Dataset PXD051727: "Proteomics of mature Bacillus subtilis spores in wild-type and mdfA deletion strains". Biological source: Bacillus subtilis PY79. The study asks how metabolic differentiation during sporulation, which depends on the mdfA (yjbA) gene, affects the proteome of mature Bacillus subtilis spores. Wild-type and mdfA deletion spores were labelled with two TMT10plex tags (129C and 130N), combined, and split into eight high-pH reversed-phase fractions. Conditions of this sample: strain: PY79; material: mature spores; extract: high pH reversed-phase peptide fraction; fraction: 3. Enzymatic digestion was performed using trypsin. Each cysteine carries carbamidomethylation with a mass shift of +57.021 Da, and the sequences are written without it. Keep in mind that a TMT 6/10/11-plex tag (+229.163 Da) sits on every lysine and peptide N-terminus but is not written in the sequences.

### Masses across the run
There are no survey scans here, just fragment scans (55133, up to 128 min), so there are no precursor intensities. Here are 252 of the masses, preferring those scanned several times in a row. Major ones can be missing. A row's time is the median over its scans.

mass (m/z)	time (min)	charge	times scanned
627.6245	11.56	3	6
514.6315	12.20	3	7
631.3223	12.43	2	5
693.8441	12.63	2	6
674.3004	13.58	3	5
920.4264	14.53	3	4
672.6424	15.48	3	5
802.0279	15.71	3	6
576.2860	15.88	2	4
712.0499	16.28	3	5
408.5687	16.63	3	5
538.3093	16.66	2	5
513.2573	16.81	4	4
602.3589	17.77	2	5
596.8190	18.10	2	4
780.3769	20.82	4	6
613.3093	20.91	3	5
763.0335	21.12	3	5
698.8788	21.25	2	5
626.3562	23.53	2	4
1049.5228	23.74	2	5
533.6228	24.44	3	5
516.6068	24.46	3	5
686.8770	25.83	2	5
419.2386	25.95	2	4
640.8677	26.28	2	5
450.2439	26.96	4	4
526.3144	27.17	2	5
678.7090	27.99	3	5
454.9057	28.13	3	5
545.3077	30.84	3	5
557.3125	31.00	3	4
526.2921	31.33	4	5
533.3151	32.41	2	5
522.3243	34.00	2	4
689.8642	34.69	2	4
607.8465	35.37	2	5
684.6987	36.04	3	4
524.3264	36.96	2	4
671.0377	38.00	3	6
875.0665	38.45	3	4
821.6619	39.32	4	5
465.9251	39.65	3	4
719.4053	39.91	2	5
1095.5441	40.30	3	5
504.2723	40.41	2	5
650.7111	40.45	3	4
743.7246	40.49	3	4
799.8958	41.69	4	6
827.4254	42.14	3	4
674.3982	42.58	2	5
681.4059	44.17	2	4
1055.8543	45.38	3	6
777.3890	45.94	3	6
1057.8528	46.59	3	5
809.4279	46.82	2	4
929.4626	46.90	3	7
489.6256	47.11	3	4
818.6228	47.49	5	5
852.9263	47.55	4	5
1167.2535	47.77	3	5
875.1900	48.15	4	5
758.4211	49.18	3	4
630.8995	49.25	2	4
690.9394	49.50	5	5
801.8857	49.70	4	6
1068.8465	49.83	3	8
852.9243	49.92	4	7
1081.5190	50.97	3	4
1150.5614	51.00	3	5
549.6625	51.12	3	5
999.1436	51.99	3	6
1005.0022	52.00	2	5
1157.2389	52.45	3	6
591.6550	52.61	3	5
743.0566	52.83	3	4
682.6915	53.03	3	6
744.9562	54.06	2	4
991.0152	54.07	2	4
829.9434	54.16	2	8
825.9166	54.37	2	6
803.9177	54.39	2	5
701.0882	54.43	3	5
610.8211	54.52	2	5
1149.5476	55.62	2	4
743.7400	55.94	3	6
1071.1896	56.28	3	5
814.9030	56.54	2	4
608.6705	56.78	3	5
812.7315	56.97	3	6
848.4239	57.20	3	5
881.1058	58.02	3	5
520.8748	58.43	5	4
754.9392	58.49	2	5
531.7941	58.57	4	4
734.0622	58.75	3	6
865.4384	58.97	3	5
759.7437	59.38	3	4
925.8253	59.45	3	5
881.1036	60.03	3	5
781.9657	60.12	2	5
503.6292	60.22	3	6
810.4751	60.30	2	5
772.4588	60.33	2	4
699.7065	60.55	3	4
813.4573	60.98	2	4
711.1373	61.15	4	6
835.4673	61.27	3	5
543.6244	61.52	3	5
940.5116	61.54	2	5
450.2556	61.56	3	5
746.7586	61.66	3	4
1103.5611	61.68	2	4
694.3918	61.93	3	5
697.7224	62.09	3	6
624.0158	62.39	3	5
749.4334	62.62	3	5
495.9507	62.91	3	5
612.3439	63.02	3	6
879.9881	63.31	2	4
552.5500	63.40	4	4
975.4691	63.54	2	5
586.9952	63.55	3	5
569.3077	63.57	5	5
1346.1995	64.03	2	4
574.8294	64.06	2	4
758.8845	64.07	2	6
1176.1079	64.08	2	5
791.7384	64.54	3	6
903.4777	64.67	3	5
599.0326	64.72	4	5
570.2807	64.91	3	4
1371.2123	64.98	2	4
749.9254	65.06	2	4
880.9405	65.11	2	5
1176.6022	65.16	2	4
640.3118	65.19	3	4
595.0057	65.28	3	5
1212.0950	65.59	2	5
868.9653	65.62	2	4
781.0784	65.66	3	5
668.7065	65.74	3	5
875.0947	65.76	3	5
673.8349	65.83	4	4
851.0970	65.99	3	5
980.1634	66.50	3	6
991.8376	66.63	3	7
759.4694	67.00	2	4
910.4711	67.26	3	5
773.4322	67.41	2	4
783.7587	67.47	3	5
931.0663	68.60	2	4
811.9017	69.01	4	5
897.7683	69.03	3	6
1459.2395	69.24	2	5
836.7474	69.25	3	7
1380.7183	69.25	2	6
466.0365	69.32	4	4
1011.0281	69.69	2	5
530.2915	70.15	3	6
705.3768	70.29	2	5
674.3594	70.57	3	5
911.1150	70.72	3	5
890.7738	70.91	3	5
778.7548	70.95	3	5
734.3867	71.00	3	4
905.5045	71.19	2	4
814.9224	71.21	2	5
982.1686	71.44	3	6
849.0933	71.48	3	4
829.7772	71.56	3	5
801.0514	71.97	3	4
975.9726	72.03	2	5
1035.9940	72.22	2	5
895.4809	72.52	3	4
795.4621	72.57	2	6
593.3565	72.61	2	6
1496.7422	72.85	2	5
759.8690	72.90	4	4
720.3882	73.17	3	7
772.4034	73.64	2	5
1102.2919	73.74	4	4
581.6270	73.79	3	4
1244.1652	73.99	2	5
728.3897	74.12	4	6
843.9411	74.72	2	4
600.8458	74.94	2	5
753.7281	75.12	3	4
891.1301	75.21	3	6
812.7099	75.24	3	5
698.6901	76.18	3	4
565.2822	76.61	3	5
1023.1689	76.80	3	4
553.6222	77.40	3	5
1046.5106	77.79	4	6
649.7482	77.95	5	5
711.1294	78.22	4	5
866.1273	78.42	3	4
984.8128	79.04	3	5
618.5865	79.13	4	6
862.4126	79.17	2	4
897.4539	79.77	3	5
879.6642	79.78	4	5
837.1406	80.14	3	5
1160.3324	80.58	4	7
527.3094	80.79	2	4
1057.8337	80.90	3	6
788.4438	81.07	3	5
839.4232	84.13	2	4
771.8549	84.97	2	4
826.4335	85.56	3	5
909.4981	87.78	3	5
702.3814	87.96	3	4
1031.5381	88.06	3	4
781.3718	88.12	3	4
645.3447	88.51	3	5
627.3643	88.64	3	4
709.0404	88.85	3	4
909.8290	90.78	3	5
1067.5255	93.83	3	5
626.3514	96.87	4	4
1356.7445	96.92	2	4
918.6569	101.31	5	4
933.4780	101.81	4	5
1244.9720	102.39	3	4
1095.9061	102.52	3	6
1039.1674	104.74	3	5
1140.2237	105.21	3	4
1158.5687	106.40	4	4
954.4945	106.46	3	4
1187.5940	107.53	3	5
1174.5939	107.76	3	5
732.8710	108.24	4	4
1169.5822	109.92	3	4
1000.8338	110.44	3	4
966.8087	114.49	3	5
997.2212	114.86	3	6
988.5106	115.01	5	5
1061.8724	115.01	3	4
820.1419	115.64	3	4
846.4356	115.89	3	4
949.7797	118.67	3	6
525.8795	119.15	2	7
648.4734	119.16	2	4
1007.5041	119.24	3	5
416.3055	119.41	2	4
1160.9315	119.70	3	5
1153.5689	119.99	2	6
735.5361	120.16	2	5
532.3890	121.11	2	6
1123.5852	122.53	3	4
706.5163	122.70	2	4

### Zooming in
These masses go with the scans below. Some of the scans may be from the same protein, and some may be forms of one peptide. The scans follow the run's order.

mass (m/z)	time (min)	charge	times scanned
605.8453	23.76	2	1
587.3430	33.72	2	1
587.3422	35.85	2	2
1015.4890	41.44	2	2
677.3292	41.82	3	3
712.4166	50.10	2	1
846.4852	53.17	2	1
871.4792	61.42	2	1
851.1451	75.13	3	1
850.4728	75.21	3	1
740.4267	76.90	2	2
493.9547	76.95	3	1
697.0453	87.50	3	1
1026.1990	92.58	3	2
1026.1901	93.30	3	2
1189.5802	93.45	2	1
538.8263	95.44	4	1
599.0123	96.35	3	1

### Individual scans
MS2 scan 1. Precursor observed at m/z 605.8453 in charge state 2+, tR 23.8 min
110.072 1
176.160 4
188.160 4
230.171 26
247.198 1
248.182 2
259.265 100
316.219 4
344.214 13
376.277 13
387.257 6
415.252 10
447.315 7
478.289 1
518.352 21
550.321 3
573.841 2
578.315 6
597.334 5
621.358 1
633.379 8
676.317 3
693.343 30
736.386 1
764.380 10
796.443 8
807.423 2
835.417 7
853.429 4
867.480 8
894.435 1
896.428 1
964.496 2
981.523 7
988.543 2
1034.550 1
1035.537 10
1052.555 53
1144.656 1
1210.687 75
Top hit: NAYDAAK (prob. 99%)
From: Purine nucleoside phosphorylase DeoD-type (deoD, O34925)
Peak labels: y1 at 376.277, y2 at 447.315, y3 at 518.352, y4 at 633.379, y5 at 796.443, y6 at 867.480, b1 at 344.214, b2 at 415.252, b3 at 578.315, b4 at 693.343, b5 at 764.380, b6 at 835.417, b4-NH3 at 676.317, a1 at 316.219, a2 at 387.257, a3 at 550.321, a5 at 736.386, a6 at 807.423, parent-NH3++ at 597.334, parent at 1210.687, intact tag at 230.171

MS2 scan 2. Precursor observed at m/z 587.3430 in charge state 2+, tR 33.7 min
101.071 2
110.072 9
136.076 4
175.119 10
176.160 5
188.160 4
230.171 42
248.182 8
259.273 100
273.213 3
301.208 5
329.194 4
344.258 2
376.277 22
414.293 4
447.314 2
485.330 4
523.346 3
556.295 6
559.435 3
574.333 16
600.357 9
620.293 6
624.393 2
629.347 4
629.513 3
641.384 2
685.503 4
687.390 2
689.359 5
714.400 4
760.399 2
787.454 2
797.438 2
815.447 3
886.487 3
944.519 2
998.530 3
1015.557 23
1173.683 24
Top hit: ALADNTALR (prob. 99%)
From: Alanine dehydrogenase (ald, Q08352)
Peak labels: y1 at 175.119, y5 at 574.333, y6 at 689.359, y7 at 760.399, b1 at 301.208, b2 at 414.293, b3 at 485.330, b4 at 600.357, b5 at 714.400, b6 at 815.447, b7 at 886.487, b6-H2O at 797.438, a1 at 273.213, a6 at 787.454, parent at 1173.683, intact tag at 230.171

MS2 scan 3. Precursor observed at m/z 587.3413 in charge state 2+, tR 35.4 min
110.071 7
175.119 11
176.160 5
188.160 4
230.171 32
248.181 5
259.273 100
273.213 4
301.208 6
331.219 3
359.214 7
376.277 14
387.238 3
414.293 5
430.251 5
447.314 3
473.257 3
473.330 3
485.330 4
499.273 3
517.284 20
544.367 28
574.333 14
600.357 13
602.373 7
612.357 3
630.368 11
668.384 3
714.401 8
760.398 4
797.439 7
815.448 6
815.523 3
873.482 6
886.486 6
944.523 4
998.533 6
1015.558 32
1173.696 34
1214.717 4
The same precursor as scan 2, but 2 min later. The peaks in common include that scan's b3, b4, b5, b6, b7, y1, y5 and y7.
Top hit: ALADNTALR (prob. 99%)
From: Alanine dehydrogenase (ald, Q08352)
Peak labels: y1 at 175.119, y5 at 574.333, y7 at 760.398, y8 at 873.482, b1 at 301.208, b2 at 414.293, b3 at 485.330, b4 at 600.357, b5 at 714.401, b6 at 815.448, b7 at 886.486, b6-H2O at 797.439, a1 at 273.213, intact tag at 230.171

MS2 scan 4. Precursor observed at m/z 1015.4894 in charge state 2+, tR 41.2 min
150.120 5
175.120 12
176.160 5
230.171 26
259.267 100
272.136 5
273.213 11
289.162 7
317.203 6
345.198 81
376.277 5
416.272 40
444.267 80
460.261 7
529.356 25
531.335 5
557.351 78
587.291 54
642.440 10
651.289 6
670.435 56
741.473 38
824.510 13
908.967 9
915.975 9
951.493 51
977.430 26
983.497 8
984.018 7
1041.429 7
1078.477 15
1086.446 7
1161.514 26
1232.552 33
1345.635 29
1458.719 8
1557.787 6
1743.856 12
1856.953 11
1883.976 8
Top hit: DVILAM(ox)TSSTDSQM(ox)NR (prob. 99%)
From: Purine nucleoside phosphorylase DeoD-type (deoD, O34925)
Peak labels: y1 at 175.120, y2 at 289.162, y5 at 651.289, y9 at 1041.429, b1 at 345.198, b2 at 444.267, b3 at 557.351, b4 at 670.435, b5 at 741.473, y2-NH3 at 272.136, y5-CH4SO at 587.291, y9-CH4SO at 977.430, y10-CH4SO at 1078.477, b6-CH4SO at 824.510, a1 at 317.203, a2 at 416.272, a3 at 529.356, a4 at 642.440, parent-CH4SO++ at 983.497, intact tag at 230.171

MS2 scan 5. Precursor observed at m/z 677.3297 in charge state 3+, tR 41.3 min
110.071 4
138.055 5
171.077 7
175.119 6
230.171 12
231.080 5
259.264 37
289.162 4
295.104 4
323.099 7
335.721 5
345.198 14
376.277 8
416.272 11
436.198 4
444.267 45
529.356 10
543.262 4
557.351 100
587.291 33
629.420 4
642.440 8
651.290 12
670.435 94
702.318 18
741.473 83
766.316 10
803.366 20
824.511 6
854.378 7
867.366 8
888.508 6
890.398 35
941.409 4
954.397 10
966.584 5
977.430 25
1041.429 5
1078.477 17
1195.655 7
The same neutral mass as scan 4, at another charge and at about the same time. Shared peaks include scan 4's b2, b3, b4, b5, y1, y2, y5 and y9.
Top hit: DVILAM(ox)TSSTDSQM(ox)NR (prob. 99%)
From: Purine nucleoside phosphorylase DeoD-type (deoD, O34925)
Peak labels: y1 at 175.119, y2 at 289.162, y3 at 436.198, y5 at 651.290, y6 at 766.316, y7 at 867.366, y8 at 954.397, y9 at 1041.429, b1 at 345.198, b2 at 444.267, b3 at 557.351, b4 at 670.435, b5 at 741.473, b6 at 888.508, y5-CH4SO at 587.291, y6-CH4SO at 702.318, y7-CH4SO at 803.366, y8-CH4SO at 890.398, y9-CH4SO at 977.430, y10-CH4SO at 1078.477, b6-CH4SO at 824.511, a2 at 416.272, a3 at 529.356, a4 at 642.440, intact tag at 230.171

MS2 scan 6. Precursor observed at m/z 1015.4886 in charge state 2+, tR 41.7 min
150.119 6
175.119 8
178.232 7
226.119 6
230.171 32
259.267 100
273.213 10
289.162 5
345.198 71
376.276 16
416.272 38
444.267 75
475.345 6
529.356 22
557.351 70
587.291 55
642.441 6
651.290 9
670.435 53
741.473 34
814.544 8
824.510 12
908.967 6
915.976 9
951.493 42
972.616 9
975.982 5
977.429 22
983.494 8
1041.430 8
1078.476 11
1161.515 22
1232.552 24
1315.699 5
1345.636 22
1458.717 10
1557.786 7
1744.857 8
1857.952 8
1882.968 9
The same precursor as scan 4. Shared peaks include scan 4's b2, b3, b4, b5, y1, y2, y5 and y9.
Top hit: DVILAM(ox)TSSTDSQM(ox)NR (prob. 99%)
From: Purine nucleoside phosphorylase DeoD-type (deoD, O34925)
Peak labels: y1 at 175.119, y2 at 289.162, y5 at 651.290, y9 at 1041.430, b1 at 345.198, b2 at 444.267, b3 at 557.351, b4 at 670.435, b5 at 741.473, y5-CH4SO at 587.291, y9-CH4SO at 977.429, y10-CH4SO at 1078.476, b6-CH4SO at 824.510, b11-CH4SO at 1315.699, a2 at 416.272, a3 at 529.356, a4 at 642.441, parent-CH4SO++ at 983.494, intact tag at 230.171

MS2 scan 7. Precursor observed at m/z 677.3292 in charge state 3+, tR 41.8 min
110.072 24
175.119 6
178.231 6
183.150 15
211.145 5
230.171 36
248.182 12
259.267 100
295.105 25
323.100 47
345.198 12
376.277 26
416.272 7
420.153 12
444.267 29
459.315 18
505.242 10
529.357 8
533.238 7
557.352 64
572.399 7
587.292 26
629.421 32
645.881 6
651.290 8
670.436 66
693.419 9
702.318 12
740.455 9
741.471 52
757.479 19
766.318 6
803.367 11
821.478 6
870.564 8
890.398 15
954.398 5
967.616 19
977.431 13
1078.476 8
The same precursor as scan 5. Recurring here: that scan's b2, b3, b4, b5, y1, y5, y6 and y8.
Top hit: DVILAM(ox)TSSTDSQM(ox)NR (prob. 99%)
From: Purine nucleoside phosphorylase DeoD-type (deoD, O34925)
Peak labels: y1 at 175.119, y5 at 651.290, y6 at 766.318, y8 at 954.398, b1 at 345.198, b2 at 444.267, b3 at 557.352, b4 at 670.436, b5 at 741.471, y5-CH4SO at 587.292, y6-CH4SO at 702.318, y7-CH4SO at 803.367, y8-CH4SO at 890.398, y9-CH4SO at 977.431, y10-CH4SO at 1078.476, a2 at 416.272, a3 at 529.357, intact tag at 230.171

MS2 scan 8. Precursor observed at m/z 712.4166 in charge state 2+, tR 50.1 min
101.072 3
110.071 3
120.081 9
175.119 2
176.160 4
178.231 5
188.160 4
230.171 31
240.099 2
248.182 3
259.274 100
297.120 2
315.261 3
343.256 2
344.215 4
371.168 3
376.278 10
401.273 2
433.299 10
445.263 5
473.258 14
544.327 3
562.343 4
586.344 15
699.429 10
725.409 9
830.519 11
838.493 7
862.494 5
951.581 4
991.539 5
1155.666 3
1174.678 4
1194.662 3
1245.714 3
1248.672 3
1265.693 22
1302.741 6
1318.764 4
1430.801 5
Top hit: NELLYEGK (prob. 99%)
From: Phosphoribosylaminoimidazole-succinocarboxamide synthase (purC, P12046)
Peak labels: y1 at 376.278, y2 at 433.299, y3 at 562.343, y4 at 725.409, y5 at 838.493, y6 at 951.581, b1 at 344.215, b2 at 473.258, b3 at 586.344, b4 at 699.429, b5 at 862.494, b6 at 991.539, y3-H2O at 544.327, a2 at 445.263, intact tag at 230.171

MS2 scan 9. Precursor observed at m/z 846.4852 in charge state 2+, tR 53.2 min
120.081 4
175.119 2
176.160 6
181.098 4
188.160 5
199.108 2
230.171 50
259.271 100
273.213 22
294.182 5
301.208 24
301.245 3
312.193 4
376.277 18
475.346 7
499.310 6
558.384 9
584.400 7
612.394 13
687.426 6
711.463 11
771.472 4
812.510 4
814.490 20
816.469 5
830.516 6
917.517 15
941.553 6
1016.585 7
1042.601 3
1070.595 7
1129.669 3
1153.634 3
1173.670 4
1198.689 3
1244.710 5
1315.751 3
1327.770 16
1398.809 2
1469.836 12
Top hit: APTLVTEEM(ox)VK (prob. 99%)
From: Alanine dehydrogenase (ald, Q08352)
Peak labels: y1 at 376.277, y2 at 475.346, b1 at 301.208, b3 at 499.310, b4 at 612.394, b5 at 711.463, b6 at 812.510, b7 at 941.553, b8 at 1070.595, y3-CH4SO at 558.384, y4-CH4SO at 687.426, y5-CH4SO at 816.469, y6-CH4SO at 917.517, y7-CH4SO at 1016.585, y8-CH4SO at 1129.669, y10-CH4SO at 1327.770, b9-CH4SO at 1153.634, a1 at 273.213, a4 at 584.400, a8 at 1042.601, parent-CH4SO++ at 814.490, PTL-H2O internal at 294.182, PTL internal at 312.193, intact tag at 230.171

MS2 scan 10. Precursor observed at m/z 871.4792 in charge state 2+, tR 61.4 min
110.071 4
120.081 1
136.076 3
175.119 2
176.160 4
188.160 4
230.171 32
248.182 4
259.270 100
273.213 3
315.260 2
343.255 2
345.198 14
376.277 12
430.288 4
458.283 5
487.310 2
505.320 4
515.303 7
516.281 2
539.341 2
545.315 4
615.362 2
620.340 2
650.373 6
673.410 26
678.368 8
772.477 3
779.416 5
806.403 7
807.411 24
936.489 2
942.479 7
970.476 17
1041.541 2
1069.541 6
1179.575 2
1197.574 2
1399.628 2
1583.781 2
Top hit: DLGYEYVPAEK (prob. 90%)
From: Alanine dehydrogenase (ald, Q08352)
Peak labels: y1 at 376.277, y2 at 505.320, y4 at 673.410, y5 at 772.477, b1 at 345.198, b2 at 458.283, b3 at 515.303, b4 at 678.368, b5 at 807.411, b6 at 970.476, b7 at 1069.541, a2 at 430.288, a3 at 487.310, a4 at 650.373, a5 at 779.416, a6 at 942.479, Y immonium at 136.076, intact tag at 230.171

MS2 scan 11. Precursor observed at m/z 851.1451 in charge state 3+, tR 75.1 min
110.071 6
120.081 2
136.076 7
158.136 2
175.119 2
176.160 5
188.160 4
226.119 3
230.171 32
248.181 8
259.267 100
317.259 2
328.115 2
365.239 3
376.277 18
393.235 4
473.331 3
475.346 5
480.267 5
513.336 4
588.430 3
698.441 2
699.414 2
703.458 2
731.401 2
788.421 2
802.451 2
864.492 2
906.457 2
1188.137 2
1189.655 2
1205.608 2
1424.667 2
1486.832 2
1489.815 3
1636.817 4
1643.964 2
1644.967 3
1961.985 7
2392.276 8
Top hit: YSPNTNPKELEDDIVK isolated at M+2 (prob. 99%)
From: Glutathione peroxidase homolog BsaA (bsaA, P52035)
Peak labels: y1 at 376.277, y2 at 475.346, y3 at 588.430, y4 at 703.458, y8 at 1189.655, y10 at 1643.964, b1 at 393.235, b2 at 480.267, b6 at 906.457, b9 at 1489.815, b13 at 1961.985, a1 at 365.239, Y immonium at 136.076, intact tag at 230.171, y10 M+1 at 1644.967

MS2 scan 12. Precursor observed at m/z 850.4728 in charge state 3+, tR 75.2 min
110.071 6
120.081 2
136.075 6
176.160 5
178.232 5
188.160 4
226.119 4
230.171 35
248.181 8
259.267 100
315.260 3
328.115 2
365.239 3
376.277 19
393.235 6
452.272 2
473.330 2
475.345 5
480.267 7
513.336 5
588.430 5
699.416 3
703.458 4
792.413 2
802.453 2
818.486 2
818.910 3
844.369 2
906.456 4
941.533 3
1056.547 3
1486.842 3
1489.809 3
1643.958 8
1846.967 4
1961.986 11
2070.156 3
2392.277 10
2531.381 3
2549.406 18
Top hit: YSPNTNPKELEDDIVK (prob. 99%)
From: Glutathione peroxidase homolog BsaA (bsaA, P52035)
Peak labels: y1 at 376.277, y2 at 475.345, y3 at 588.430, y4 at 703.458, y5 at 818.486, y10 at 1643.958, y14 at 2070.156, b1 at 393.235, b2 at 480.267, b5 at 792.413, b6 at 906.456, b9 at 1489.809, b12 at 1846.967, b13 at 1961.986, a1 at 365.239, a2 at 452.272, parent at 2549.406, Y immonium at 136.075, intact tag at 230.171

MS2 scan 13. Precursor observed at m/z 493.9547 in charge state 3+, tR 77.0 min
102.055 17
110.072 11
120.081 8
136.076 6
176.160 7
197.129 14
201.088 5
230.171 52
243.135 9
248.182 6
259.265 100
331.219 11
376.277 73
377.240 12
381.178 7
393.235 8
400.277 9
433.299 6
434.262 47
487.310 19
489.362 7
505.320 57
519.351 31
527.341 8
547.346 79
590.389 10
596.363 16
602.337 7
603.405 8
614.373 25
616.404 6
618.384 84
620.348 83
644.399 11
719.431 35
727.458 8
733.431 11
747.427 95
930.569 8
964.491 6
Top hit: FGIAEIDEK (prob. 99%)
From: Glucose-1-phosphate thymidylyltransferase (rmlA, P39629)
Peak labels: y1 at 376.277, y2 at 505.320, y3 at 620.348, y4 at 733.431, b1 at 377.240, b2 at 434.262, b3 at 547.346, b4 at 618.384, b5 at 747.427, y2-H2O at 487.310, y3-H2O at 602.337, a3 at 519.351, a4 at 590.389, a5 at 719.431, AE internal at 201.088, EI internal at 243.135, E immonium at 102.055, F immonium at 120.081, intact tag at 230.171

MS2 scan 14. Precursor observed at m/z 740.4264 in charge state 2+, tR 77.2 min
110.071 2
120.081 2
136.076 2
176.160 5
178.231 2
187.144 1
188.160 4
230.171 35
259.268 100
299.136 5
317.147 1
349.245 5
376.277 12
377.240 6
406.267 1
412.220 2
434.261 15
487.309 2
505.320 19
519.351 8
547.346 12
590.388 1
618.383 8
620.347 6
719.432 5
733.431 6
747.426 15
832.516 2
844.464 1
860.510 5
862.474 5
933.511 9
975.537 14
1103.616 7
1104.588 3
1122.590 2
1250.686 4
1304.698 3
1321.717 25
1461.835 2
The same neutral mass as scan 13, at another charge and at about the same time. Recurring here: that scan's b2, b3, b4, b5, y1, y2, y3 and y4.
Top hit: FGIAEIDEK (prob. 99%)
From: Glucose-1-phosphate thymidylyltransferase (rmlA, P39629)
Peak labels: y1 at 376.277, y2 at 505.320, y3 at 620.347, y4 at 733.431, y5 at 862.474, y6 at 933.511, y8 at 1103.616, b1 at 377.240, b2 at 434.261, b3 at 547.346, b4 at 618.383, b5 at 747.426, b6 at 860.510, b7 at 975.537, b8 at 1104.588, y2-H2O at 487.309, y5-H2O at 844.464, a1 at 349.245, a2 at 406.267, a3 at 519.351, a4 at 590.388, a5 at 719.432, a6 at 832.516, F immonium at 120.081, intact tag at 230.171

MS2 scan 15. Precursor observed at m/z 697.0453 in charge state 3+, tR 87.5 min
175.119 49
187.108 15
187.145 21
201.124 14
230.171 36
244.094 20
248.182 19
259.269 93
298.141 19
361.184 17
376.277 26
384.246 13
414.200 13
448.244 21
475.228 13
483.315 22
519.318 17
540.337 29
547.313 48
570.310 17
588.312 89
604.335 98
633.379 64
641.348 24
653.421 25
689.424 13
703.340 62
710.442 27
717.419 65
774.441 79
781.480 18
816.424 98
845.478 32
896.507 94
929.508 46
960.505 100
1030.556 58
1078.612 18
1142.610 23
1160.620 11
Top hit: M(ox)AVGLGADVTIIDLNADR (prob. 99%)
From: Alanine dehydrogenase (ald, Q08352)
Peak labels: y1 at 175.119, y3 at 361.184, y4 at 475.228, y5 at 588.312, y6 at 703.340, y7 at 816.424, y8 at 929.508, y9 at 1030.556, b2 at 448.244, b3 at 547.313, b4 at 604.335, b5 at 717.419, b6 at 774.441, b7 at 845.478, b8 at 960.505, b10 at 1160.620, b2-CH4SO at 384.246, b3-CH4SO at 483.315, b4-CH4SO at 540.337, b5-CH4SO at 653.421, b6-CH4SO at 710.442, b7-CH4SO at 781.480, b8-CH4SO at 896.507, b10-H2O at 1142.610, a3 at 519.318, a5 at 689.424, VT internal at 201.124, GAD internal at 244.094, DLNA internal at 414.200, intact tag at 230.171

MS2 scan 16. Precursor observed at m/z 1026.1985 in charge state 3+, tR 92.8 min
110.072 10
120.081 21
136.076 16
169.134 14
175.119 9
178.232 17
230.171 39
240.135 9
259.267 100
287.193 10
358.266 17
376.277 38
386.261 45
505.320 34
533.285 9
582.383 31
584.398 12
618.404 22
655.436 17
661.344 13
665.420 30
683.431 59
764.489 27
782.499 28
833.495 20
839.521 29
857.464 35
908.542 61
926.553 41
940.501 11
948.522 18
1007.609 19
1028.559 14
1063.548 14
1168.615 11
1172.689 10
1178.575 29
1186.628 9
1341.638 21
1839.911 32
Top hit: GVPVTVGSVFTADQFYN(deam)DDSQIEK isolated at M+1 (prob. 85%)
From: Purine nucleoside phosphorylase DeoD-type (deoD, O34925)
Peak labels: y1 at 376.277, y2 at 505.320, y3 at 618.404, y5 at 833.495, y6 at 948.522, y7 at 1063.548, y8 at 1178.575, y9 at 1341.638, b1 at 287.193, b2 at 386.261, b4 at 582.383, b5 at 683.431, b6 at 782.499, b7 at 839.521, b8 at 926.553, b10 at 1172.689, b5-H2O at 665.420, b6-H2O at 764.489, b8-H2O at 908.542, b9-H2O at 1007.609, a2 at 358.266, a5 at 655.436, F immonium at 120.081, Y immonium at 136.076, intact tag at 230.171

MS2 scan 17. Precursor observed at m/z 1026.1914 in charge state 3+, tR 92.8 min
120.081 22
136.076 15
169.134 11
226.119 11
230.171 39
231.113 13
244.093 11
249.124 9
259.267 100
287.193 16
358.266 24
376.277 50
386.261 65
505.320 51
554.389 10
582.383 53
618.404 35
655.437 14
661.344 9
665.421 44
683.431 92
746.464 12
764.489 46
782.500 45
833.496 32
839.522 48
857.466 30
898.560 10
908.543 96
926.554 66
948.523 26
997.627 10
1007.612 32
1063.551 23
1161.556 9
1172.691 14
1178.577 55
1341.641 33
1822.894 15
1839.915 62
Top hit: GVPVTVGSVFTADQFYN(deam)DDSQIEK isolated at M+1 (prob. 90%)
From: Purine nucleoside phosphorylase DeoD-type (deoD, O34925)
Peak labels: y1 at 376.277, y2 at 505.320, y3 at 618.404, y4 at 746.464, y5 at 833.496, y6 at 948.523, y7 at 1063.551, y8 at 1178.577, y9 at 1341.641, b1 at 287.193, b2 at 386.261, b4 at 582.383, b5 at 683.431, b6 at 782.500, b7 at 839.522, b8 at 926.554, b10 at 1172.691, y8-NH3 at 1161.556, b5-H2O at 665.421, b6-H2O at 764.489, b8-H2O at 908.543, b9-H2O at 1007.612, a2 at 358.266, a4 at 554.389, a5 at 655.437, a8 at 898.560, FT-H2O internal at 231.113, DQ internal at 244.093, FT internal at 249.124, F immonium at 120.081, Y immonium at 136.076, intact tag at 230.171

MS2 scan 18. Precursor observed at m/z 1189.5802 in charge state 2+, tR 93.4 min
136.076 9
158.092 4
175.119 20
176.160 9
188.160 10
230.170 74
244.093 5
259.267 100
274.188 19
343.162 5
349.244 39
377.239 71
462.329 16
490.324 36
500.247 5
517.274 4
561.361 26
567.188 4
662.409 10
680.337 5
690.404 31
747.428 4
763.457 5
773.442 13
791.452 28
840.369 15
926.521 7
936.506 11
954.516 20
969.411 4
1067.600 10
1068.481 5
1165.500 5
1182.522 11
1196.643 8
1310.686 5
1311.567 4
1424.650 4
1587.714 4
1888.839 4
Top hit: FIAETYLENVECYNEVR (prob. 99%)
From: Purine nucleoside phosphorylase DeoD-type (deoD, O34925)
Peak labels: y1 at 175.119, y2 at 274.188, y4 at 517.274, y5 at 680.337, y6 at 840.369, y7 at 969.411, y8 at 1068.481, y9 at 1182.522, y10 at 1311.567, y11 at 1424.650, y12 at 1587.714, y15 at 1888.839, b1 at 377.239, b2 at 490.324, b3 at 561.361, b4 at 690.404, b5 at 791.452, b6 at 954.516, b7 at 1067.600, b8 at 1196.643, b9 at 1310.686, y1-NH3 at 158.092, y4-NH3 at 500.247, y9-NH3 at 1165.500, b5-H2O at 773.442, b6-H2O at 936.506, a1 at 349.244, a2 at 462.329, a4 at 662.409, a5 at 763.457, a6 at 926.521, EN internal at 244.093, ENV internal at 343.162, ECYN internal at 567.188, Y immonium at 136.076, intact tag at 230.170

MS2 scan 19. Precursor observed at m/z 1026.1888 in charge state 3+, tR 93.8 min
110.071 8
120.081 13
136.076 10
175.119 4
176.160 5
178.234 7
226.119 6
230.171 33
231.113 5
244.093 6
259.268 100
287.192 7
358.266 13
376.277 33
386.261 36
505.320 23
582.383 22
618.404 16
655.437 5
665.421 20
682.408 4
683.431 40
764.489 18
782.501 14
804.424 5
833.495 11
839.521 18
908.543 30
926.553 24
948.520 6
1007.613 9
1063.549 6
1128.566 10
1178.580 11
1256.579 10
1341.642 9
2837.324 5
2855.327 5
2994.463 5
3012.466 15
Top hit: GVPVTVGSVFTADQFYN(deam)DDSQIEK isolated at M+1 (prob. 85%); GVPVTVGSVFTADQ(deam)FYN(deam)DDSQIEK (prob. 5%)
From: Purine nucleoside phosphorylase DeoD-type (deoD, O34925)
Peak labels (best match): y1 at 376.277, y2 at 505.320, y3 at 618.404, y5 at 833.495, y6 at 948.520, y7 at 1063.549, y8 at 1178.580, y9 at 1341.642, b1 at 287.192, b2 at 386.261, b4 at 582.383, b5 at 683.431, b6 at 782.501, b7 at 839.521, b8 at 926.553, b5-H2O at 665.421, b6-H2O at 764.489, b8-H2O at 908.543, b9-H2O at 1007.613, a2 at 358.266, a5 at 655.437, DQ internal at 244.093, F immonium at 120.081, Y immonium at 136.076, intact tag at 230.171

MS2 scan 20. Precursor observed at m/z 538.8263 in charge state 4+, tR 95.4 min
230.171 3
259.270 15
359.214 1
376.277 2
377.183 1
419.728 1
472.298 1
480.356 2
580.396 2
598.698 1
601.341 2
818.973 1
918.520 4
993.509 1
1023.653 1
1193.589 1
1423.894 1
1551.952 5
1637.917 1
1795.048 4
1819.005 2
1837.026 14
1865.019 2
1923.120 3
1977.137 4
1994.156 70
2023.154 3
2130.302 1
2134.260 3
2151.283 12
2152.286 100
Top hit: EITPFM(ox)NDLIKK (prob. 90%)
From: Lipoteichoic acid synthase-like YvgJ (yvgJ, O32206)
Peak labels: y1 at 376.277, y4++ at 480.356, y11+++ at 598.698, b1 at 359.214, b2 at 472.298, intact tag at 230.171

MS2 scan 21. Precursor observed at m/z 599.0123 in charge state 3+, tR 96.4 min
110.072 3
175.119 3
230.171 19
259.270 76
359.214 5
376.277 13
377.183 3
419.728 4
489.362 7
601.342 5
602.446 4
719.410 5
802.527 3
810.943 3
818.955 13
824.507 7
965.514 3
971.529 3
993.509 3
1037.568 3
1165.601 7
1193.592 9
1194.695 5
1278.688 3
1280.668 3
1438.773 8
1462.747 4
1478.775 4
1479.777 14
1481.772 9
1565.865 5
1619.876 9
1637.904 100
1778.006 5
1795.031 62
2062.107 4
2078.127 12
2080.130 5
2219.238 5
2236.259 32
Top hit: EITPFM(ox)NDLIK (prob. 90%)
From: Lipoteichoic acid synthase-like YvgJ (yvgJ, O32206)
Peak labels: y1 at 376.277, y2 at 489.362, y3 at 602.446, b1 at 359.214, intact tag at 230.171

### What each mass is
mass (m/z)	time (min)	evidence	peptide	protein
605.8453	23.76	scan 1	NAYDAAK	deoD
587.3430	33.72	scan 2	ALADNTALR	ald
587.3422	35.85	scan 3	ALADNTALR	ald
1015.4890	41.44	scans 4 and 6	DVILAM(ox)TSSTDSQM(ox)NR	deoD
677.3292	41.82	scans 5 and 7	DVILAM(ox)TSSTDSQM(ox)NR	deoD
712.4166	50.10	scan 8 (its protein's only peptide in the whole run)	NELLYEGK	purC (rests on one peptide)
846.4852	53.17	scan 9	APTLVTEEM(ox)VK	ald
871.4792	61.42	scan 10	DLGYEYVPAEK	ald
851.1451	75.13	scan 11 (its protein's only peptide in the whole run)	YSPNTNPKELEDDIVK isolated at M+2	bsaA (rests on one peptide)
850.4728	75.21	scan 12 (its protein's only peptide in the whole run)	YSPNTNPKELEDDIVK	bsaA (rests on one peptide)
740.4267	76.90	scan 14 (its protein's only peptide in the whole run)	FGIAEIDEK	rmlA (rests on one peptide)
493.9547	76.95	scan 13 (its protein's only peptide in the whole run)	FGIAEIDEK	rmlA (rests on one peptide)
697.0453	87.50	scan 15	M(ox)AVGLGADVTIIDLNADR	ald
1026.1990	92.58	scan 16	GVPVTVGSVFTADQFYN(deam)DDSQIEK isolated at M+1	deoD
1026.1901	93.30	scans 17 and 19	GVPVTVGSVFTADQFYN(deam)DDSQIEK isolated at M+1	deoD
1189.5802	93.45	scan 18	FIAETYLENVECYNEVR	deoD
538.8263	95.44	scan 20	EITPFM(ox)NDLIKK	yvgJ
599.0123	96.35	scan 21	EITPFM(ox)NDLIK	yvgJ

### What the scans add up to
- Scans 1, 4, 5, 6, 7, 16, 17, 18 and 19: 4 peptides of Purine nucleoside phosphorylase DeoD-type (deoD, O34925). These scans cover residues 27-43, 102-117, 136-142 and 145-168 of its 233 residues.
- Scans 2, 3, 9, 10 and 15: 4 peptides of Alanine dehydrogenase (ald, Q08352). These scans cover residues 184-201, 244-254, 331-339 and 357-367 of its 378 residues.
- Scans 20 and 21: 2 peptides of Lipoteichoic acid synthase-like YvgJ (yvgJ, O32206). These scans cover residues 266-277 of its 617 residues.